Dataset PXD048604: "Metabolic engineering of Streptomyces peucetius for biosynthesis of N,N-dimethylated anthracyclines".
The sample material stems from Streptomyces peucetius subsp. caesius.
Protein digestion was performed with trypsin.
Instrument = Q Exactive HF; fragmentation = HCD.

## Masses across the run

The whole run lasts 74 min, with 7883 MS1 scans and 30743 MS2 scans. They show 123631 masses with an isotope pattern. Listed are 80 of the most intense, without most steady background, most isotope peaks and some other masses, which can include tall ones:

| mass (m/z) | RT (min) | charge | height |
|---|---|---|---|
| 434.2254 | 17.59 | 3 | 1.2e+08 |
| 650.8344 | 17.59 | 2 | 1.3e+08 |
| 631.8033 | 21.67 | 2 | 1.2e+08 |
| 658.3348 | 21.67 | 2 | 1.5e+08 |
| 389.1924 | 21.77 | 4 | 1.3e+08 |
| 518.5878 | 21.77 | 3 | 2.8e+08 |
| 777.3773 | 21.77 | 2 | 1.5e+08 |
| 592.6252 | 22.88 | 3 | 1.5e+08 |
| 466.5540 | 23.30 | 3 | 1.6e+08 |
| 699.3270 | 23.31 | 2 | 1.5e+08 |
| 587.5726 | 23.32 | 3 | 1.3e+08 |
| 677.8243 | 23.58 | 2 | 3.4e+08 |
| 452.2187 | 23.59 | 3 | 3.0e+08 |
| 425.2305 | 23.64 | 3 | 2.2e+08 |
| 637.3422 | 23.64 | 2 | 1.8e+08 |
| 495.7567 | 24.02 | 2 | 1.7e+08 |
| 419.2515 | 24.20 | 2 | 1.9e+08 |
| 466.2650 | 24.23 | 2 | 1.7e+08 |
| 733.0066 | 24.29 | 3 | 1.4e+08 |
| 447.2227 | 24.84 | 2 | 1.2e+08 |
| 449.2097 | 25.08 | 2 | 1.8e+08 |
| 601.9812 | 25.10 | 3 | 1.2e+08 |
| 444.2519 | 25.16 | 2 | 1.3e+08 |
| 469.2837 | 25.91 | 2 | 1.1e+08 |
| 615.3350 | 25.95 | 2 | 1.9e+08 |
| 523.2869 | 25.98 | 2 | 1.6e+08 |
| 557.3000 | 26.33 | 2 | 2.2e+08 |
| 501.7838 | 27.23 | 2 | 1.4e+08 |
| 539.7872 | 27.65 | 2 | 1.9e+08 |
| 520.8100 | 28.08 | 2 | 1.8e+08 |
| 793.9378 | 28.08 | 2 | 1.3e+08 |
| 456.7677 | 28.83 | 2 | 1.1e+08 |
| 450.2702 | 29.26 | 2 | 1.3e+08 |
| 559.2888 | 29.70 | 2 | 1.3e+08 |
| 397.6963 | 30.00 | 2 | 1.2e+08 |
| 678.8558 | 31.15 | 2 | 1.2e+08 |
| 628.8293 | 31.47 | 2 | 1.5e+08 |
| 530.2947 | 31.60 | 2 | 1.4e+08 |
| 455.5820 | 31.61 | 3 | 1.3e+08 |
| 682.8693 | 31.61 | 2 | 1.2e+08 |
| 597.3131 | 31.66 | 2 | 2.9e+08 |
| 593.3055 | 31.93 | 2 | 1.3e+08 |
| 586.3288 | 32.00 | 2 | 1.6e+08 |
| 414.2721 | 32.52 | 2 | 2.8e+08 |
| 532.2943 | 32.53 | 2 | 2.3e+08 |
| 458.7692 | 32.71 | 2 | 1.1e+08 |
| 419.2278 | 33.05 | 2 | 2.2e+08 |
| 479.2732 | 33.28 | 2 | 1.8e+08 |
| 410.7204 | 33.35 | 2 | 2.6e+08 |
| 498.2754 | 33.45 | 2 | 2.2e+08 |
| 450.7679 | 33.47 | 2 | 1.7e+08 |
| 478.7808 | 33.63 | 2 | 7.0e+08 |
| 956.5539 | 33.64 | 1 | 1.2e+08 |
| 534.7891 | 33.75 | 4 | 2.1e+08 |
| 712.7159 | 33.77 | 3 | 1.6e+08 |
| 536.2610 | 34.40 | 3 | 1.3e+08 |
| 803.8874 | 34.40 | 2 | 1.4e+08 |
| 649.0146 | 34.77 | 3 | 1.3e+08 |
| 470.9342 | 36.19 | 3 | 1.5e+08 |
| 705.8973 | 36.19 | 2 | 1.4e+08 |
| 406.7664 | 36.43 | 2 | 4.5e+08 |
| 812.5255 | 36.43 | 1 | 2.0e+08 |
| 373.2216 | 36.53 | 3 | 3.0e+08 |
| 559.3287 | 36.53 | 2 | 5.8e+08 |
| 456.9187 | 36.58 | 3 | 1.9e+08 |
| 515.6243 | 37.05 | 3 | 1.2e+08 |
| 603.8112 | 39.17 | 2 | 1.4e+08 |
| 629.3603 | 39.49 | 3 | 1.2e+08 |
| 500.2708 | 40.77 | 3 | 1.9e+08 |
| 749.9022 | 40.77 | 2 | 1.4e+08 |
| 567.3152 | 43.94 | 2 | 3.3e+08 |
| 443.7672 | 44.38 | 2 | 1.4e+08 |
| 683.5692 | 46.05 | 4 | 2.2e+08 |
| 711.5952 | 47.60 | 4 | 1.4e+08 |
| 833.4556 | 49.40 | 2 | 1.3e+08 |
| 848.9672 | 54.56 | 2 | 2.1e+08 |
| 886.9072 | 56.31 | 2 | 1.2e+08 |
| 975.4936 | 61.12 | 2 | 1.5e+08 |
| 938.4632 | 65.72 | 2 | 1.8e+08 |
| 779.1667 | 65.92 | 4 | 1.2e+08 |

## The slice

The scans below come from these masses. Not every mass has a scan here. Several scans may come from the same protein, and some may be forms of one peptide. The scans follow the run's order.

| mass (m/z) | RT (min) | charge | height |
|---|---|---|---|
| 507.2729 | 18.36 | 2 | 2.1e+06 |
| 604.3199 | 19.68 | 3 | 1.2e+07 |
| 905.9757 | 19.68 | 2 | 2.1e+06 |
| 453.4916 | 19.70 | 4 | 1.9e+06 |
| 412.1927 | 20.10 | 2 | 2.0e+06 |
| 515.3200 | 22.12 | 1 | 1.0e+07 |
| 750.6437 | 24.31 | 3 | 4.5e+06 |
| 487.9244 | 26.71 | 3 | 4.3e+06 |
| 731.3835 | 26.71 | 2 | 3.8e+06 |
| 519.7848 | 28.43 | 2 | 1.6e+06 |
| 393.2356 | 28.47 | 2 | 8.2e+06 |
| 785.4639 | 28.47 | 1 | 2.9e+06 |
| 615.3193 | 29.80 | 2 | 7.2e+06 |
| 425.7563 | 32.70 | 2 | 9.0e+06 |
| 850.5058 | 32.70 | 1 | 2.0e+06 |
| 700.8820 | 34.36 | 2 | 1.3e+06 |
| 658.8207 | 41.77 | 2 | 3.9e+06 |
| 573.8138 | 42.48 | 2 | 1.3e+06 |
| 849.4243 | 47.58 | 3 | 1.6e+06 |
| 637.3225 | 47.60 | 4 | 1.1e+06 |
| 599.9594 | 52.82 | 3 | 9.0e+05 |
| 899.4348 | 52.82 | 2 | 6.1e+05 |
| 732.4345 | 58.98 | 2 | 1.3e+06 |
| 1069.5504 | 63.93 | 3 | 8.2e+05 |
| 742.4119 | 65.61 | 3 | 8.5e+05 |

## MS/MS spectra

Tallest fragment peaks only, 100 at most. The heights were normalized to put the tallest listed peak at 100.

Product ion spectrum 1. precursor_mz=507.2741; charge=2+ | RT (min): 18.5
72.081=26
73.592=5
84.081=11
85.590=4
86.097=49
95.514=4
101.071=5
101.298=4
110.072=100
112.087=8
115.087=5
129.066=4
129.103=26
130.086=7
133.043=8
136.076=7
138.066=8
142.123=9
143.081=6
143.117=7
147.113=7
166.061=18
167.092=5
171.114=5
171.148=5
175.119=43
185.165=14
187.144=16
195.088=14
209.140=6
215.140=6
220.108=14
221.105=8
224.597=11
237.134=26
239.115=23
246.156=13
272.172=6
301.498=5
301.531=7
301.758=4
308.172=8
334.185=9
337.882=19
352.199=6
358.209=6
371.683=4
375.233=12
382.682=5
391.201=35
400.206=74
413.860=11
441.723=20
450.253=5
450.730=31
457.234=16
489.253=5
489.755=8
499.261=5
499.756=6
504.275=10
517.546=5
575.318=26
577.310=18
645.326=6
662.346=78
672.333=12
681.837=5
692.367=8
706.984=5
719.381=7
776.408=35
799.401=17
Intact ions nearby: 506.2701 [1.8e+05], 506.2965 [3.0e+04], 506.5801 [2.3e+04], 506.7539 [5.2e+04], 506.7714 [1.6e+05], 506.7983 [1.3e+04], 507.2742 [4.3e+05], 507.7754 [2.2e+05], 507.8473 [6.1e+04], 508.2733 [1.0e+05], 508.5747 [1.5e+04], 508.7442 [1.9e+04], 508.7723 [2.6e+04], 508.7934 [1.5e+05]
Best candidate: ITHSAESLR (confidence 99%)
Source protein: Secreted protein (OGH68_11655, A0ABY6IHJ2)
Peak identities:
- imm H, 110.072
- y6, 662.346
- y7^2, 400.206
- imm L/I, 86.097
- y1, 175.119
- y7-18^2, 391.201
- y8^2, 450.730
- y5, 575.318
- int TH, 239.115
- y8-18^2, 441.723
- y7, 799.401
- a2, 187.144
- y3, 375.233
- y4, 504.275
- b3-18, 334.185
- int TH-18, 221.105
- imm R-17, 112.087
- b3, 352.199
- y3-17, 358.209
- b2, 215.140
- y6-17, 645.326

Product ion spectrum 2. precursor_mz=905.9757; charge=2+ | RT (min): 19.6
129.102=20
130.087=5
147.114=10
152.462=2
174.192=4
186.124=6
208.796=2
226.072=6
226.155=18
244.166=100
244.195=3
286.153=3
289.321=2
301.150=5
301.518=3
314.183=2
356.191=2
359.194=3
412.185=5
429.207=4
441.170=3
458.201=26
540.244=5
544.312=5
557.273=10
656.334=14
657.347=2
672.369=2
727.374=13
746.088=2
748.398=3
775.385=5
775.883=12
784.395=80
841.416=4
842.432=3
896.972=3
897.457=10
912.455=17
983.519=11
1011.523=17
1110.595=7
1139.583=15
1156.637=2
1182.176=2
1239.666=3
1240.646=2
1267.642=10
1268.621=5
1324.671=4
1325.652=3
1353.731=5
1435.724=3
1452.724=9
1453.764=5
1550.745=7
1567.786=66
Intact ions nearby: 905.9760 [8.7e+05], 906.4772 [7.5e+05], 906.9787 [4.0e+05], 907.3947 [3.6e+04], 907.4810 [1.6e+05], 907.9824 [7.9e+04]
Best candidate: REGDVVAGQVQQGKDPK (confidence 99%)
Peak identities:
- y2, 244.166
- b8, 784.395
- b15, 1567.786
- b4, 458.201
- y1-18, 129.102
- y2-18, 226.155
- b9, 912.455
- b10, 1011.523
- b11, 1139.583
- b6, 656.334
- b7, 727.374
- b15-17^2, 775.883
- b12, 1267.642
- precursor-17^2, 897.457
- b5, 557.273
- y1, 147.114
- b15-17, 1550.745
- int GK, 186.124
- b15-18^2, 775.385
- y1-17, 130.087
- b5-17, 540.244
- y5, 544.312
- int GKD, 301.150
- int QGKD, 429.207
- b13, 1324.671
- b14-17, 1435.724
- precursor-18^2, 896.972
- b2, 286.153
- b4-17, 441.170
- y3, 359.194
- int QVQ, 356.191
- int QGK, 314.183
- y6, 672.369

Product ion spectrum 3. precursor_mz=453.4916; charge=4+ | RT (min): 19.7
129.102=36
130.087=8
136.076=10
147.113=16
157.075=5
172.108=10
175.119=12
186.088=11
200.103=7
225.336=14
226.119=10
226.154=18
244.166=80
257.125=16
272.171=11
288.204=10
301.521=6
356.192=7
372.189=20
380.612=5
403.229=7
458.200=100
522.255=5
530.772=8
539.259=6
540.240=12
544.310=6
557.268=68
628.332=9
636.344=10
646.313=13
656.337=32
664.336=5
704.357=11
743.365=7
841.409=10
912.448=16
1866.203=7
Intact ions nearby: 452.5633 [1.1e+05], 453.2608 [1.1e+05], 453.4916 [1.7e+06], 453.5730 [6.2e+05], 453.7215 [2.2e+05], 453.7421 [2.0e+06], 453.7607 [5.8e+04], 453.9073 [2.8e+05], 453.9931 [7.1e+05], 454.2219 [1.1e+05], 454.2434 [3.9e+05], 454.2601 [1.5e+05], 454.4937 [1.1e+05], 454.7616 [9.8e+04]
Same neutral mass as scan 2, at another charge and at about the same time. The peaks in common include that scan's b4, b5, b6, b9, y1, y2 and y5.
Best candidate: REGDVVAGQVQQGKDPK (confidence 90%)
Peak identities:
- b4, 458.200
- y2, 244.166
- b5, 557.268
- y1-18, 129.102
- b6, 656.337
- y2-18, 226.154
- y1, 147.113
- b9, 912.448
- int QQ, 257.125
- b5-17, 540.240
- int GQ, 186.088
- y1-17, 130.087
- int QVQ, 356.192
- b5-18, 539.259
- y5, 544.310

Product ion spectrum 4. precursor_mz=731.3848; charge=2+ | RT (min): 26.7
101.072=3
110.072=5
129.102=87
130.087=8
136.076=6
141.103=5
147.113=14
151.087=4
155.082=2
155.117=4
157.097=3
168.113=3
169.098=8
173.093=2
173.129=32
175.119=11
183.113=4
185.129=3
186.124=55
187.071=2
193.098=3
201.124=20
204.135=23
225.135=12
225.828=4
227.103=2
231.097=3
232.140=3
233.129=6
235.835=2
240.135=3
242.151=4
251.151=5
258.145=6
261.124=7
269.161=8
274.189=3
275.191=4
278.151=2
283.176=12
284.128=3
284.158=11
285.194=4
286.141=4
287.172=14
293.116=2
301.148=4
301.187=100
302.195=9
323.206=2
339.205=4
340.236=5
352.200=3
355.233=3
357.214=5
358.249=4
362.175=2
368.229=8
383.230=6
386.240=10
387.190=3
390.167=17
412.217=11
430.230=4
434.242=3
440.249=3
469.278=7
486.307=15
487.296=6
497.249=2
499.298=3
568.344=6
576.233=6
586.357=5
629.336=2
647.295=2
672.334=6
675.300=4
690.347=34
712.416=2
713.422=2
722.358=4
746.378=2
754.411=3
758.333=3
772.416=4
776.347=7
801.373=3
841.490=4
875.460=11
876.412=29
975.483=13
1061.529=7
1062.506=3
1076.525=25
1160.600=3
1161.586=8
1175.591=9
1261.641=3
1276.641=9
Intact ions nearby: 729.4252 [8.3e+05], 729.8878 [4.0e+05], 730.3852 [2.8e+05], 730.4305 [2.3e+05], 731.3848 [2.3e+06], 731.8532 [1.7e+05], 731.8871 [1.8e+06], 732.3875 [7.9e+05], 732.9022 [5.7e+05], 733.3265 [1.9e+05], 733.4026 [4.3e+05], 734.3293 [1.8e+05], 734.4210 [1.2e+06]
Best candidate: GKTVTVGEPYEPGK (confidence 99%)
Peak identities:
- y3, 301.187
- y1-18, 129.102
- b2, 186.124
- y6, 690.347
- int TV-28, 173.129
- y8, 876.412
- y10, 1076.525
- y2, 204.135
- int TV, 201.124
- int EPY, 390.167
- b3, 287.172
- y1, 147.113
- y9, 975.483
- y3-18, 283.176
- y4-18, 412.217
- y3-17, 284.158
- b4, 386.240
- y12, 1276.641
- y11, 1175.591
- b3-18, 269.161
- b11, 1161.586
- b4-18, 368.229
- y1-17, 130.087
- b2-17, 169.098
- int PY, 261.124
- b5-18, 469.278
- imm Y, 136.076
- int PY-28, 233.129
- int TVG, 258.145
- y6-18, 672.334
- b6-18, 568.344
- b6, 586.357
- int VTVG, 357.214
- y4, 430.230
- int VGE, 286.141
- int TV-18, 183.113
- b8, 772.416
- int TVGE, 387.190
- int TVG-18, 240.135
- y7-18, 801.373
- int VG, 157.097
- b8-18, 754.411
- b2-18, 168.113
- int PG, 155.082
- int YE, 293.116
- int GE, 187.071
- int EP, 227.103

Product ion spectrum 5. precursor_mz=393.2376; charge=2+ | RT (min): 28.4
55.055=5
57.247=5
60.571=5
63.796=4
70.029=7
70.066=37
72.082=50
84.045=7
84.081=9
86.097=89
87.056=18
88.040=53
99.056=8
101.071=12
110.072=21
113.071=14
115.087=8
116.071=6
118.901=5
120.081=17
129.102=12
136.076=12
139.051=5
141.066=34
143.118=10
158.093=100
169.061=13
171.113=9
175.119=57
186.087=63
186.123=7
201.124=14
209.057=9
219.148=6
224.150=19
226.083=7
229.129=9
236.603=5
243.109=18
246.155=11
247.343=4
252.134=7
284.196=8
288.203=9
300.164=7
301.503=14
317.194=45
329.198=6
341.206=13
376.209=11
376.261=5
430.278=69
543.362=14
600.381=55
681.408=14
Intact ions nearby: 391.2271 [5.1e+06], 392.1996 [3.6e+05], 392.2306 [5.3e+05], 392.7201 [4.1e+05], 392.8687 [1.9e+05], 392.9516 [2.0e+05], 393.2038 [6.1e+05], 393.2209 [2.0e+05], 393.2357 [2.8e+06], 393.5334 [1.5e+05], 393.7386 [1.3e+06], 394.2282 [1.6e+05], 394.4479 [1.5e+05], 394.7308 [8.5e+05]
Best candidate: NAGLLAAR (confidence 99%)
Source protein: N5-carboxyaminoimidazole ribonucleotide mutase (purE, A0ABY6I6W6)
Peak identities:
- a2, 158.093
- imm L/I, 86.097
- y4, 430.278
- b2, 186.087
- y1, 175.119
- y6, 600.381
- y3, 317.194
- a1, 87.056
- b3, 243.109
- y5, 543.362
- b2-17, 169.061
- y2, 246.155
- int GL-28, 143.118
- y2-17, 229.129
- int GL, 171.113
- int GLL, 284.196
- y3-17, 300.164
- b3-17, 226.083

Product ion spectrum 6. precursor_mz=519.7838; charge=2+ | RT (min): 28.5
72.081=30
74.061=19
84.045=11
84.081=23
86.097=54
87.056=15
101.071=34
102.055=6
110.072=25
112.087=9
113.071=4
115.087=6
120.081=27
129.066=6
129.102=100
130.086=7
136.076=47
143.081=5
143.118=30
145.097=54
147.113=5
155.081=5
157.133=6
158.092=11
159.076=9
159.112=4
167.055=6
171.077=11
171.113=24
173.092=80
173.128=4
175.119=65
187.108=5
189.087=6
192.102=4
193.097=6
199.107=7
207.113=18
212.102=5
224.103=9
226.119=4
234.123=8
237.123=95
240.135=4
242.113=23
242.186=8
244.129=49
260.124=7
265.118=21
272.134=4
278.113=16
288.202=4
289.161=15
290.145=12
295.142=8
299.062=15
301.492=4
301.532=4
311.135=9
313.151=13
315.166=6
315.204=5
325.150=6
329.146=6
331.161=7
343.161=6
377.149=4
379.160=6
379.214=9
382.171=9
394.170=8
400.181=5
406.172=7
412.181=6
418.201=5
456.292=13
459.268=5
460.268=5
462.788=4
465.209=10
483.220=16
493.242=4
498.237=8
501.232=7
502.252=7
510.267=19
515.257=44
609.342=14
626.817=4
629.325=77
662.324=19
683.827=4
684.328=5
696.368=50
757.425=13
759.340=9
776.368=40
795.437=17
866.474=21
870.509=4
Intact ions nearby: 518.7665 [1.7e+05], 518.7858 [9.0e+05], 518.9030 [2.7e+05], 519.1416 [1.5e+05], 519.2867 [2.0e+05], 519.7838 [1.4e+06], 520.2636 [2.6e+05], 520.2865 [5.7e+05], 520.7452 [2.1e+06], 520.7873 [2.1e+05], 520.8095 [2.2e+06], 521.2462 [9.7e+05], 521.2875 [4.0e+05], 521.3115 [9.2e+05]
Best candidate: TAAVSVATYR (confidence 99%)
Source protein: GntR family transcriptional regulator (OGH68_04885, A0ABY6IKS7)
Peak identities:
- b2, 173.092
- y1, 175.119
- a2, 145.097
- y6, 696.368
- b3, 244.129
- imm Y, 136.076
- imm V, 72.081
- y8, 866.474
- y4, 510.267
- a1, 74.061
- y7, 795.437
- y5, 609.342
- y1-17, 158.092
- imm R-17, 112.087
- b2-18, 155.081
- y4-17, 493.242
- b3-18, 226.119

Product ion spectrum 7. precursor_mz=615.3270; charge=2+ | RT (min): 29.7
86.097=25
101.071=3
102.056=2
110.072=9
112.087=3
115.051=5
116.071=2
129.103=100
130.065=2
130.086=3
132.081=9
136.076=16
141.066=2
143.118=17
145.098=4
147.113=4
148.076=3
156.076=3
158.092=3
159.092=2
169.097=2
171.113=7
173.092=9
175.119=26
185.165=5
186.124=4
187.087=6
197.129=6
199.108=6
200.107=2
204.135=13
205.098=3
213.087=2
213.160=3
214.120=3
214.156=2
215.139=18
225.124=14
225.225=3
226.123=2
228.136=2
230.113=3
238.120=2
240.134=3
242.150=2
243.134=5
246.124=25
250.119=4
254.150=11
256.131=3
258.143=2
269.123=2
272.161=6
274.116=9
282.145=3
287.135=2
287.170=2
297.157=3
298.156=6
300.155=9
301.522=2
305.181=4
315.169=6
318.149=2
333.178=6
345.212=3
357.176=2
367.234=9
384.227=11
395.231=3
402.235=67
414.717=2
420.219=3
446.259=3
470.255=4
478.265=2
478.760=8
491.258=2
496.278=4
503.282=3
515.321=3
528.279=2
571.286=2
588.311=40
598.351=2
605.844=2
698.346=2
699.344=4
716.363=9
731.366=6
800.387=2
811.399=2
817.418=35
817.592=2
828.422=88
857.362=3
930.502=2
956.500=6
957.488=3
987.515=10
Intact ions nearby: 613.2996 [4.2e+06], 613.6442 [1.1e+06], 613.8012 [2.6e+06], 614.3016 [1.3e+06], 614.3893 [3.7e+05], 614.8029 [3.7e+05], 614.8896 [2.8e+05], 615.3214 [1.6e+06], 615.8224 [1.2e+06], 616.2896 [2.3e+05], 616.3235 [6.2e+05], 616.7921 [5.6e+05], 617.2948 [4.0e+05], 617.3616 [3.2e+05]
Best candidate: ELGITQPAASSR (confidence 99%)
Peak identities:
- y6, 588.311
- y8, 817.418
- y1, 175.119
- imm L/I, 86.097
- a2, 215.139
- b2-18, 225.124
- y10, 987.515
- b3, 300.155
- y7, 716.363
- a3, 272.161
- b2, 243.134
- b5-18, 496.278
- y7-17, 699.344
- y1-17, 158.092
- imm Q, 101.071
- int PAA, 240.134
- int AAS, 230.113
- int QPA, 297.157
- b3-18, 282.145
- b4-18, 395.231
- y4, 420.219
- imm R-17, 112.087
- y8-17, 800.387
- y9, 930.502
- a1, 102.056
- y6-17, 571.286
- y5, 491.258

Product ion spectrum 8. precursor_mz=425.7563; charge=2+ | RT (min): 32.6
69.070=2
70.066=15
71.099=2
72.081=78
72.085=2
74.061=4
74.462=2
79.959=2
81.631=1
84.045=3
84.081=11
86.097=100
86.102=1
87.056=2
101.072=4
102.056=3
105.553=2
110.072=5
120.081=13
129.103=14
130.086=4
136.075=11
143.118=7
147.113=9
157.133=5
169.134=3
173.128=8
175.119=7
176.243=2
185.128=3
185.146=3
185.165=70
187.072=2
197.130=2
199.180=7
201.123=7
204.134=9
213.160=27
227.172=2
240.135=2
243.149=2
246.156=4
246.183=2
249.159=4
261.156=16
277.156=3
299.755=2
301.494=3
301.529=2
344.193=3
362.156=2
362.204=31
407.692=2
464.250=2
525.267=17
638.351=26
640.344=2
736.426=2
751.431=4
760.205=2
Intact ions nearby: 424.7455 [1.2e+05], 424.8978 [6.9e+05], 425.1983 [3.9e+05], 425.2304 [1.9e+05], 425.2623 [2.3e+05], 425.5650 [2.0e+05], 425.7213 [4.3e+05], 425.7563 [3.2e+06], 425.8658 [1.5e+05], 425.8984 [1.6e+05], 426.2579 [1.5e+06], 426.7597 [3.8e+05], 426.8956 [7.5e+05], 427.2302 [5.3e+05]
Best candidate: VLLYTGGK (confidence 99%)
Peak identities:
- imm L/I, 86.097
- imm V, 72.081
- a2, 185.165
- y4, 362.204
- b2, 213.160
- y6, 638.351
- y5, 525.267
- y3, 261.156
- y1-18, 129.103
- imm K-17, 84.081
- imm Y, 136.075
- y2, 204.134
- y1, 147.113
- y1-17, 130.086
- int LY-28, 249.159
- y7, 751.431
- imm T, 74.061
- int LY, 277.156
- y4-18, 344.193

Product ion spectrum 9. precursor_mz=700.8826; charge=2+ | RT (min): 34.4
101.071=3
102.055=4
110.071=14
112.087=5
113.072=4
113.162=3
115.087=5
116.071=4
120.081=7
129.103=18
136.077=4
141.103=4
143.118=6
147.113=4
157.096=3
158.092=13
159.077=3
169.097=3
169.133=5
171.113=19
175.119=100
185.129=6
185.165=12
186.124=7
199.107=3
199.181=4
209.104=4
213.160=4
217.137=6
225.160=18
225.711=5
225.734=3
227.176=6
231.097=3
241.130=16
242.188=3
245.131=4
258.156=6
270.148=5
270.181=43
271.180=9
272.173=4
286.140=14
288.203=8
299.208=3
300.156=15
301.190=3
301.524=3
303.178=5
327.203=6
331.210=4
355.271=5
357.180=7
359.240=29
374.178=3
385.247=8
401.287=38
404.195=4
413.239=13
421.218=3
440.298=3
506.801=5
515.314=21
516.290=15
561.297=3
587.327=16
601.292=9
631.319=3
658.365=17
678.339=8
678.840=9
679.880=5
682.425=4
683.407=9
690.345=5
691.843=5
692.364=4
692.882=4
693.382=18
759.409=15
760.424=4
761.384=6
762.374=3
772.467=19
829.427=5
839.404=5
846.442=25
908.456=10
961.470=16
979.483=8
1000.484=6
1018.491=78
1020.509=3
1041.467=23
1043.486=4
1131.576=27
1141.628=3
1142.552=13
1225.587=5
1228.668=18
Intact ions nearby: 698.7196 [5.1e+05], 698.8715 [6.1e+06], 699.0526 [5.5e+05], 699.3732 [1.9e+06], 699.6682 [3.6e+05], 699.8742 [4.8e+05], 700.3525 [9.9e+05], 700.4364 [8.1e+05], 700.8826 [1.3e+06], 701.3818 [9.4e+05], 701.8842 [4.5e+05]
Best candidate: LGVIGDSTAAGQGVR (confidence 99%)
Peak identities:
- y1, 175.119
- y11, 1018.491
- b3, 270.181
- y12, 1131.576
- y9, 846.442
- b2, 171.113
- int GV-28, 129.103
- y7, 658.365
- y10, 961.470
- y6, 587.327
- y8, 759.409
- y5, 516.290
- int IGD, 286.140
- y1-17, 158.092
- int VI-28, 185.165
- y11-18, 1000.484
- a2, 143.118
- int GVIG, 327.203
- imm R-17, 112.087
- y3, 331.210
- precursor-17^2, 692.364
- int VI, 213.160
- imm Q, 101.071
- int GV, 157.096
- a3, 242.188

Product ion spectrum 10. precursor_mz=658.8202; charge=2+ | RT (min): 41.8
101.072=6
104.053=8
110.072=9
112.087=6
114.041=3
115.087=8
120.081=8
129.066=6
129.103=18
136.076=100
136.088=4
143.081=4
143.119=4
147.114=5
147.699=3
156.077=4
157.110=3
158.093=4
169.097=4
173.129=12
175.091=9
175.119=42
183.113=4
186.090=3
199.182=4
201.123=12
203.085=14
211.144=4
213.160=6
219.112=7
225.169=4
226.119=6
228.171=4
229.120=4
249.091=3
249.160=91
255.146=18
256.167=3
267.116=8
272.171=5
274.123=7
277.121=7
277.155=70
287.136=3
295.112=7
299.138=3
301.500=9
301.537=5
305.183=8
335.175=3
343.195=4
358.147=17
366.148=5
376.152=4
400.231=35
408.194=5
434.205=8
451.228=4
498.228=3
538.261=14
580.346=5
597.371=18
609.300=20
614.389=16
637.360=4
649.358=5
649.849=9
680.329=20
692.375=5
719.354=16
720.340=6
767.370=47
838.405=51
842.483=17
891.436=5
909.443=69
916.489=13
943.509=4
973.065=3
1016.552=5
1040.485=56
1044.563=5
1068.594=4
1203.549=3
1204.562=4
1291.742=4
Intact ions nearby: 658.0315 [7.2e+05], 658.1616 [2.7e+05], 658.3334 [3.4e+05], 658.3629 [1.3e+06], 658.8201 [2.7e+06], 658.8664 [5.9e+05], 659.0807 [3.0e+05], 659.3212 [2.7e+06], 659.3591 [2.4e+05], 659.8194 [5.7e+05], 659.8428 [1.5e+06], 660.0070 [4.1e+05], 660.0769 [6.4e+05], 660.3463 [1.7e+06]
Best candidate: LYMAASAASFER (confidence 99%)
Peak identities:
- imm Y, 136.076
- a2, 249.160
- b2, 277.155
- y9, 909.443
- y10, 1040.485
- y8, 838.405
- y7, 767.370
- y1, 175.119
- y6, 680.329
- y5, 609.300
- int MA, 203.085
- y4, 538.261
- int MA-28, 175.091
- y3-17, 434.205
- imm F, 120.081
- int AA-28, 115.087
- imm M, 104.053
- int YM-28, 267.116
- int MAA, 274.123
- int YM, 295.112
- imm R-17, 112.087
- b3, 408.194
- int YMA, 366.148
- y9-18, 891.436
- y3, 451.228
- y1-17, 158.093
- y11 M+1, 1204.562
- int AA, 143.081
- y1-18, 157.110
- y11, 1203.549
- y2-17, 287.136

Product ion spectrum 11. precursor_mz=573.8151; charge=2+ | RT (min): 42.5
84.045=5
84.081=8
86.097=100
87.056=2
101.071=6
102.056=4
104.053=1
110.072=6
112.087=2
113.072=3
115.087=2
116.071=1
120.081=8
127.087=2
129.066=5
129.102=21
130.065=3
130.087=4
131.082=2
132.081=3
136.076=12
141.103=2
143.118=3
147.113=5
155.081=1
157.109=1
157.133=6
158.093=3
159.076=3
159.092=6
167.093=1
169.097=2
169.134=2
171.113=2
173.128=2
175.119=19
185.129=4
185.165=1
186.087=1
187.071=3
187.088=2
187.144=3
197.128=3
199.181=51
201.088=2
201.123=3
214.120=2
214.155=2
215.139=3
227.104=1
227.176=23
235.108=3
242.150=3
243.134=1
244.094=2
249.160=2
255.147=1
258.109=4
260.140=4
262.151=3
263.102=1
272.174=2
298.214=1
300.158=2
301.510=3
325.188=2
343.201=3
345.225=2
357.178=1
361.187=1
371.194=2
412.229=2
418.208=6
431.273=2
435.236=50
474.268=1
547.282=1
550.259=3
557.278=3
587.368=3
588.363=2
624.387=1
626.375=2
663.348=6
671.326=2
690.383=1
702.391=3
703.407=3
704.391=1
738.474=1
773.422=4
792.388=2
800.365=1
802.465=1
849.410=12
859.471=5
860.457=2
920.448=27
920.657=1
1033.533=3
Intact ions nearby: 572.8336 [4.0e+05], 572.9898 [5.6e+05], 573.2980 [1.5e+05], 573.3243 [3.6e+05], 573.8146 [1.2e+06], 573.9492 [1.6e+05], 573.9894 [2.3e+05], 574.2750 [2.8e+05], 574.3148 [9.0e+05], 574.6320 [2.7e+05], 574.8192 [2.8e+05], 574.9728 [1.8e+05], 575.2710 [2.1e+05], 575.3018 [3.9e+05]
Best candidate: ILAGELDPYR (confidence 99%)
Peak identities:
- imm L/I, 86.097
- a2, 199.181
- y3, 435.236
- y8, 920.448
- b2, 227.176
- y1, 175.119
- imm Y, 136.076
- y7, 849.410
- int AG-28, 101.071
- int LA-28, 157.133
- y5, 663.348
- y3-17, 418.208
- imm E-18, 84.045
- int AG, 129.066
- int LA, 185.129
- int AGE, 258.109
- imm E, 102.056
- y1-17, 158.093
- int GE-28, 159.076
- y4, 550.259
- int EL-28, 215.139
- int GE, 187.071
- int LAG, 242.150
- y9, 1033.533
- y6, 792.388
- imm R-17, 112.087
- int LAGE, 371.194
- int GEL, 300.158
- int EL, 243.134
- y1-18, 157.109
- b3, 298.214

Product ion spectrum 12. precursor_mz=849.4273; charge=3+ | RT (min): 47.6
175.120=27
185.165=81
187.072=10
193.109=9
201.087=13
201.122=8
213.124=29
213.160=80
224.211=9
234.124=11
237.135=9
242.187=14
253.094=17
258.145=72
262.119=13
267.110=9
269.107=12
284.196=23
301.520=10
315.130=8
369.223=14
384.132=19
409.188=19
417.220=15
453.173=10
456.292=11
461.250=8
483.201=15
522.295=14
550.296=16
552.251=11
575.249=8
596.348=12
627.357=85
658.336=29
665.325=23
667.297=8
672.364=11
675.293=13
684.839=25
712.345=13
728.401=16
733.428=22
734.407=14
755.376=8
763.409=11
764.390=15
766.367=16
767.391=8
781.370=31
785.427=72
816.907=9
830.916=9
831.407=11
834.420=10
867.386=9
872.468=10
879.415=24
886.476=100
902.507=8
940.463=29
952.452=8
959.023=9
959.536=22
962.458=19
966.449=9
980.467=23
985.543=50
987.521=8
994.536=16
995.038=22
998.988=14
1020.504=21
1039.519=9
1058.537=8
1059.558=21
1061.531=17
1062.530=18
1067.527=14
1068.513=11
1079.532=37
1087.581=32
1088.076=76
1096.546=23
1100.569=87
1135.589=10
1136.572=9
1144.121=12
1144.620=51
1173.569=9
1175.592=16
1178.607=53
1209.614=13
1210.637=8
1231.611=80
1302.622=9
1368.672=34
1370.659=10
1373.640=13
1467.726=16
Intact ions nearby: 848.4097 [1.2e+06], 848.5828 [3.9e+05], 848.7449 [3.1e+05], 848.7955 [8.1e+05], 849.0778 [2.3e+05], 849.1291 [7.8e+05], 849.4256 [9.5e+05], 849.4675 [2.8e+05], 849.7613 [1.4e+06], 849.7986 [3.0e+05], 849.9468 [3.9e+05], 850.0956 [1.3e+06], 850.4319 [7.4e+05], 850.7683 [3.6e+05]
Best candidate: VLAEHDVDTVVHMDVTGTPLGAGGR (confidence 99%)
Peak identities:
- y10, 886.476
- y12, 1100.569
- y7, 627.357
- a2, 185.165
- b2, 213.160
- y13, 1231.611
- int VTG, 258.145
- y9, 785.427
- b11, 1178.607
- y11, 985.543
- b10, 1079.532
- y14, 1368.672
- b14^2, 781.370
- b12^2, 658.336
- y1, 175.120
- y14^2, 684.839
- b8, 879.415
- b6, 665.325
- b3, 284.196
- b9, 980.467
- int HMD, 384.132
- b9-18, 962.458
- b10-18 M+1, 1062.530
- b10-18, 1061.531
- int HD, 253.094
- b5, 550.296
- y8, 728.401
- y15, 1467.726
- b7, 764.390
- y5, 417.220
- int VHMD, 483.201
- y20^2, 998.988
- y21^2, 1067.527
- int AE, 201.087
- int HM, 269.107
- y17^2, 834.420
- int AEHD, 453.173
- b15^2, 830.916
- int EH, 267.110
- int VH, 237.135
- int TV, 201.122

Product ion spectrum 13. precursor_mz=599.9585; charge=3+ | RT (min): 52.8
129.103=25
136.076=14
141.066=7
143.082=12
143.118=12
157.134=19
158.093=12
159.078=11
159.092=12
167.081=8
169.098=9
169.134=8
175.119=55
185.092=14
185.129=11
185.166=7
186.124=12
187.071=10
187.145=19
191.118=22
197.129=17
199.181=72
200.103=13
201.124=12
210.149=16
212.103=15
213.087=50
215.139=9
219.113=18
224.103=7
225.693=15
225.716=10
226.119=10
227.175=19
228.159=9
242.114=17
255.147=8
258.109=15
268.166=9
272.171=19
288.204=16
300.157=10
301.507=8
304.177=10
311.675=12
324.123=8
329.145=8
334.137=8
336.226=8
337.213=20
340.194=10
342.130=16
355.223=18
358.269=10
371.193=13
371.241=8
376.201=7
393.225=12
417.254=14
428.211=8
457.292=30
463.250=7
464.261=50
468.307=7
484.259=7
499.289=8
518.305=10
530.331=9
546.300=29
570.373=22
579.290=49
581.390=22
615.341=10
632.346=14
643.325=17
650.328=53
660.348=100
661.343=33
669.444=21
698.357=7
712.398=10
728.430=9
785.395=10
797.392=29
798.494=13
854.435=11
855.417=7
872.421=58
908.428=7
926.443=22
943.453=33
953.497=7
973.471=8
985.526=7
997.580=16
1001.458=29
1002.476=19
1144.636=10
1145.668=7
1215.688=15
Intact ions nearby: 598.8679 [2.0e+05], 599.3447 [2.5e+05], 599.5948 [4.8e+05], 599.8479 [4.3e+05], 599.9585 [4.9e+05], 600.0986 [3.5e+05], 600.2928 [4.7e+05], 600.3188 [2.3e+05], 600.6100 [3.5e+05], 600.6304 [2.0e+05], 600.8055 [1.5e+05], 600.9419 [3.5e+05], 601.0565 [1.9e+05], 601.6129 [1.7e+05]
Best candidate: RFLENPDEFADAFAR (confidence 99%)
Peak identities:
- b5, 660.348
- b7, 872.421
- y1, 175.119
- y6, 650.328
- y4, 464.261
- y5, 579.290
- y7, 797.392
- b8, 1001.458
- b4, 546.300
- y8, 926.443
- b5-17, 643.325
- int PDE, 342.130
- int ADA, 258.109
- b3, 417.254
- y3, 393.225
- y1-17, 158.093
- b2, 304.177
- a4, 518.305
- int FAD, 334.137
- a8, 973.471
- b7-17^2, 428.211
- y8-18, 908.428
- y3-17, 376.201
Likely co-fragmented peptide: GTTLLADAIASSVDTHAR, charge 3, m/z 600.32; its peaks: b2 159.078, y4 484.259, y6 698.357, y7 785.395, y9 943.453

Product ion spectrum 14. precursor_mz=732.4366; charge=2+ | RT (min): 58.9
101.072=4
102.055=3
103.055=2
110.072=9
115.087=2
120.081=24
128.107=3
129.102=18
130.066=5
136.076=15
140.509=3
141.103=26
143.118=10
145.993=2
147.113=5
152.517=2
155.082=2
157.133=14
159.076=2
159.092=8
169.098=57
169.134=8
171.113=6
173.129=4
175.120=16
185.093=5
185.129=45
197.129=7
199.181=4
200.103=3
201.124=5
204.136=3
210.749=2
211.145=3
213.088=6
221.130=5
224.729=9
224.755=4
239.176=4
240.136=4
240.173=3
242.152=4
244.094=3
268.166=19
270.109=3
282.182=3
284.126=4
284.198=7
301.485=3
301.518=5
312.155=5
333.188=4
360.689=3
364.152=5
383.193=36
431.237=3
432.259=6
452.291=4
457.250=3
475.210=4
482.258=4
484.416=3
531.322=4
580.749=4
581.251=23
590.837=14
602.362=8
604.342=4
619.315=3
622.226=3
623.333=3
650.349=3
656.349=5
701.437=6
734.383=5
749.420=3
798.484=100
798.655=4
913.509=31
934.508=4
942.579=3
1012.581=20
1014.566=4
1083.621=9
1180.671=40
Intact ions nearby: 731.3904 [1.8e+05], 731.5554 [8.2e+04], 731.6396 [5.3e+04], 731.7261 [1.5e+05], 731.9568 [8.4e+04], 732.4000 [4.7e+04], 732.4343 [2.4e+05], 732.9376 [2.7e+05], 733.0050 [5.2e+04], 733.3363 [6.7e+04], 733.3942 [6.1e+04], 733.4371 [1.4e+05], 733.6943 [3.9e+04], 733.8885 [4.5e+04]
Best candidate: LAVPAVDPVAVVTGR (confidence 99%)
Peak identities:
- y8, 798.484
- int PA, 169.098
- b2, 185.129
- y12, 1180.671
- int PAVD, 383.193
- y9, 913.509
- int PA-28, 141.103
- y10, 1012.581
- int AVP, 268.166
- y1, 175.120
- a2, 157.133
- y12^2, 590.837
- int AV-28, 143.118
- y11, 1083.621
- y6, 602.362
- int VP-28, 169.134
- int VP, 197.129
- b3, 284.198
- int AV, 171.113
- y4, 432.259
- y7, 701.437
- int DP, 213.088
- int VT, 201.124
- int VDP, 312.155
- int DP-28, 185.093
- y3, 333.188
- int VT-28, 173.129
- y5, 531.322
- b5, 452.291
- int TG, 159.076

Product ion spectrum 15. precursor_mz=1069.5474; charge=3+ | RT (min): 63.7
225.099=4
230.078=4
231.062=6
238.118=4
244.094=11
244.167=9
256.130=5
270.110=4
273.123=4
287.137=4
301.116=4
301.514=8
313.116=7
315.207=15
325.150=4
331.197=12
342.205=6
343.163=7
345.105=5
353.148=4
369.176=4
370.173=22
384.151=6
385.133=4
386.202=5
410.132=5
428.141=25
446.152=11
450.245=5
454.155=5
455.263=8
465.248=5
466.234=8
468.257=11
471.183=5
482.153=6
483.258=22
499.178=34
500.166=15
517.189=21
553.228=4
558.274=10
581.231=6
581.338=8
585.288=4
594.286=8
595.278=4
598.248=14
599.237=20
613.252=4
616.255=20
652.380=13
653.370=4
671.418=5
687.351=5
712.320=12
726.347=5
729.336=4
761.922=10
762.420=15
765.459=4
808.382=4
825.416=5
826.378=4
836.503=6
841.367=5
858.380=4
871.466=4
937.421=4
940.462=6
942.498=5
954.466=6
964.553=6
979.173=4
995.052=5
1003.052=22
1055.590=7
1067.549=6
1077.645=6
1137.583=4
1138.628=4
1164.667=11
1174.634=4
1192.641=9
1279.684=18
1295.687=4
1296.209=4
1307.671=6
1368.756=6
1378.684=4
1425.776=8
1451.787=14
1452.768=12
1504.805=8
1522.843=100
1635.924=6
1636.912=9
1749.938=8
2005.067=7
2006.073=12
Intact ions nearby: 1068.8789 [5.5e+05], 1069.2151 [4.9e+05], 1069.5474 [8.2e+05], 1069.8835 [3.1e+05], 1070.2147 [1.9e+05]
Best candidate: DDNTAVIEVNEPSANLPGGFSLQALAIHSPK at M+2 (confidence 60%); else DDNTAVIEVN[Deamidated]EPSANLPGGFSLQALAIHSPK at M+1 (confidence 35%)
Peak identities (best match):
- y15, 1522.843
- b5-18, 499.178
- b4-18, 428.141
- int PSANL, 483.258
- y20^2, 1003.052
- int PSAN, 370.173
- b5, 517.189
- b6-17, 599.237
- b6, 616.255
- y15^2 M+1, 762.420
- b5-17, 500.166
- b6-18, 598.248
- y6, 652.380
- y3, 331.197
- y20 M+1, 2006.073
- b7-17, 712.320
- int NE, 244.094
- y11, 1164.667
- y4, 468.257
- b4, 446.152
- y15^2, 761.922
- y2, 244.167
- y17, 1749.938
- y15-18, 1504.805
- y5, 581.338
- y14, 1425.776
- int EVN, 343.163
- y20, 2005.067
- y16, 1635.924
- y13, 1368.756
- y21^2, 1067.549
- y10, 1077.645
- b2, 231.062
- y8, 836.503
- y9, 964.553
- b3, 345.105
- y4-18, 450.245
- b8-17, 841.367
- int PSA, 256.130
- int NTAV, 386.202
- int EVN-18, 325.150
- y7, 765.459
- int PSA-18, 238.118
- int NTA, 287.137
- int DN, 230.078
- b8, 858.380
- int HS, 225.099
- b7, 729.336

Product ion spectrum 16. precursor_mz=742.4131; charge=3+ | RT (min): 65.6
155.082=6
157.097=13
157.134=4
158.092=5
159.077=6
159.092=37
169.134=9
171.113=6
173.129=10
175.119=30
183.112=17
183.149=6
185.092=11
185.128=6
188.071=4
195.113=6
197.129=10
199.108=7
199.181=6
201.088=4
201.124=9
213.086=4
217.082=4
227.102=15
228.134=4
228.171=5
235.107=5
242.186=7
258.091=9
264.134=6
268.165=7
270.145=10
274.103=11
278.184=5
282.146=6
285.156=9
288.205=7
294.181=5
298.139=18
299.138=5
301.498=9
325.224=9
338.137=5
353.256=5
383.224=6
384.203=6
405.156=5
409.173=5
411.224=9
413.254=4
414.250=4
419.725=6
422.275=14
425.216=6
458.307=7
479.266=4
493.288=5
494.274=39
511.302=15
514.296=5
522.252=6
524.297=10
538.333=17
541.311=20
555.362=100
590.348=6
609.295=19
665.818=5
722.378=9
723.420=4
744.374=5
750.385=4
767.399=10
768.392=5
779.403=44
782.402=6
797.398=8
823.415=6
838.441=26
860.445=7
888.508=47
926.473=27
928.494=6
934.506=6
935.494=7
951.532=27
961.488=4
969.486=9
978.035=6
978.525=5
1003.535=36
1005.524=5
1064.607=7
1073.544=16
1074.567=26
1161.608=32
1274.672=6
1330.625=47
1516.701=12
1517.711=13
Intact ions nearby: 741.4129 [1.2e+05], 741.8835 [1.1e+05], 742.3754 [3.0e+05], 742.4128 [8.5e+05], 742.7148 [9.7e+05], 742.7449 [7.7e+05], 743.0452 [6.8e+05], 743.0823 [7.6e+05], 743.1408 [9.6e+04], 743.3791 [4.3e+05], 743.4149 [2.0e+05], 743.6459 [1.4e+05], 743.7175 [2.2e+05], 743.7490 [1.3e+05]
Best candidate: KNAVQPEALLSADFWPGLIR (confidence 99%)
Peak identities:
- y5, 555.362
- y7, 888.508
- imm W, 159.092
- y8, 1003.535
- y10, 1161.608
- y1, 175.119
- b9, 951.532
- b8, 838.441
- y9, 1074.567
- b5, 541.311
- int PEA, 298.139
- int LS-18, 183.112
- y5-17, 538.333
- int PE, 227.102
- int SAD, 274.103
- int LS-28, 173.129
- b7, 767.399
- b10-17^2, 524.297
- int LS, 201.124
- int PEAL, 411.224
- int NAV, 285.156
- int PE-28, 199.108
- int PGL, 268.165
- y2, 288.205
- y4, 458.307
- b10, 1064.607
- int PG, 155.082
- b9-17, 934.506
- int AV, 171.113
- y11, 1274.672
- b8^2, 419.725
- int AL, 185.128
- int SA, 159.077
- b7^2, 384.203
- y1-17, 158.092
- y5^2, 278.184
- b4, 413.254
- int EA, 201.088
- int AL-28, 157.134
- int VQ, 228.134
- b7-17, 750.385

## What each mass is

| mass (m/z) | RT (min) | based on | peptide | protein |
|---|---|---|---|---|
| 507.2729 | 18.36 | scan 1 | ITHSAESLR | Secreted protein (A0ABY6IHJ2) |
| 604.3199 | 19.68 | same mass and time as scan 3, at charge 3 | REGDVVAGQVQQGKDPK | - |
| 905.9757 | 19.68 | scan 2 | REGDVVAGQVQQGKDPK | - |
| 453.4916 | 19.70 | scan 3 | REGDVVAGQVQQGKDPK | - |
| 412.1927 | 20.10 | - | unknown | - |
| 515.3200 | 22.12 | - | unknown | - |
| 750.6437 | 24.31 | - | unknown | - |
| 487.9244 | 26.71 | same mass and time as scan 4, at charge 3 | GKTVTVGEPYEPGK | - |
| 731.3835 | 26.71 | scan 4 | GKTVTVGEPYEPGK | - |
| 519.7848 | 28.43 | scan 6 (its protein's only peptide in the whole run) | TAAVSVATYR | GntR family transcriptional regulator (A0ABY6IKS7) (rests on one peptide) |
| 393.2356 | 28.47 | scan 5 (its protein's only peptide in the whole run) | NAGLLAAR | purE (rests on one peptide) |
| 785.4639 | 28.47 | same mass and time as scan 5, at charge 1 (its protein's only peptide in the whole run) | NAGLLAAR | purE (rests on one peptide) |
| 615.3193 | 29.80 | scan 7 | ELGITQPAASSR | - |
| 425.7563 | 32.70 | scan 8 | VLLYTGGK | - |
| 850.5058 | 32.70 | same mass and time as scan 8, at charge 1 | VLLYTGGK | - |
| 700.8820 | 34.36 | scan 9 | LGVIGDSTAAGQGVR | - |
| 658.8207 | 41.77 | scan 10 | LYMAASAASFER | - |
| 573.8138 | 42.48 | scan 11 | ILAGELDPYR | - |
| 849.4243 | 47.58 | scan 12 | VLAEHDVDTVVHMDVTGTPLGAGGR | - |
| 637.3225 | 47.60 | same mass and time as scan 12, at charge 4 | VLAEHDVDTVVHMDVTGTPLGAGGR | - |
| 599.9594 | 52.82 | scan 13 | RFLENPDEFADAFAR | - |
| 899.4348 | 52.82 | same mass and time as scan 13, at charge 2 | RFLENPDEFADAFAR | - |
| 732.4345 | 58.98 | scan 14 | LAVPAVDPVAVVTGR | - |
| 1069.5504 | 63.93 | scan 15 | DDNTAVIEVNEPSANLPGGFSLQALAIHSPK at M+2 (uncertain) | - |
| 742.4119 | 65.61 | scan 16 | KNAVQPEALLSADFWPGLIR | - |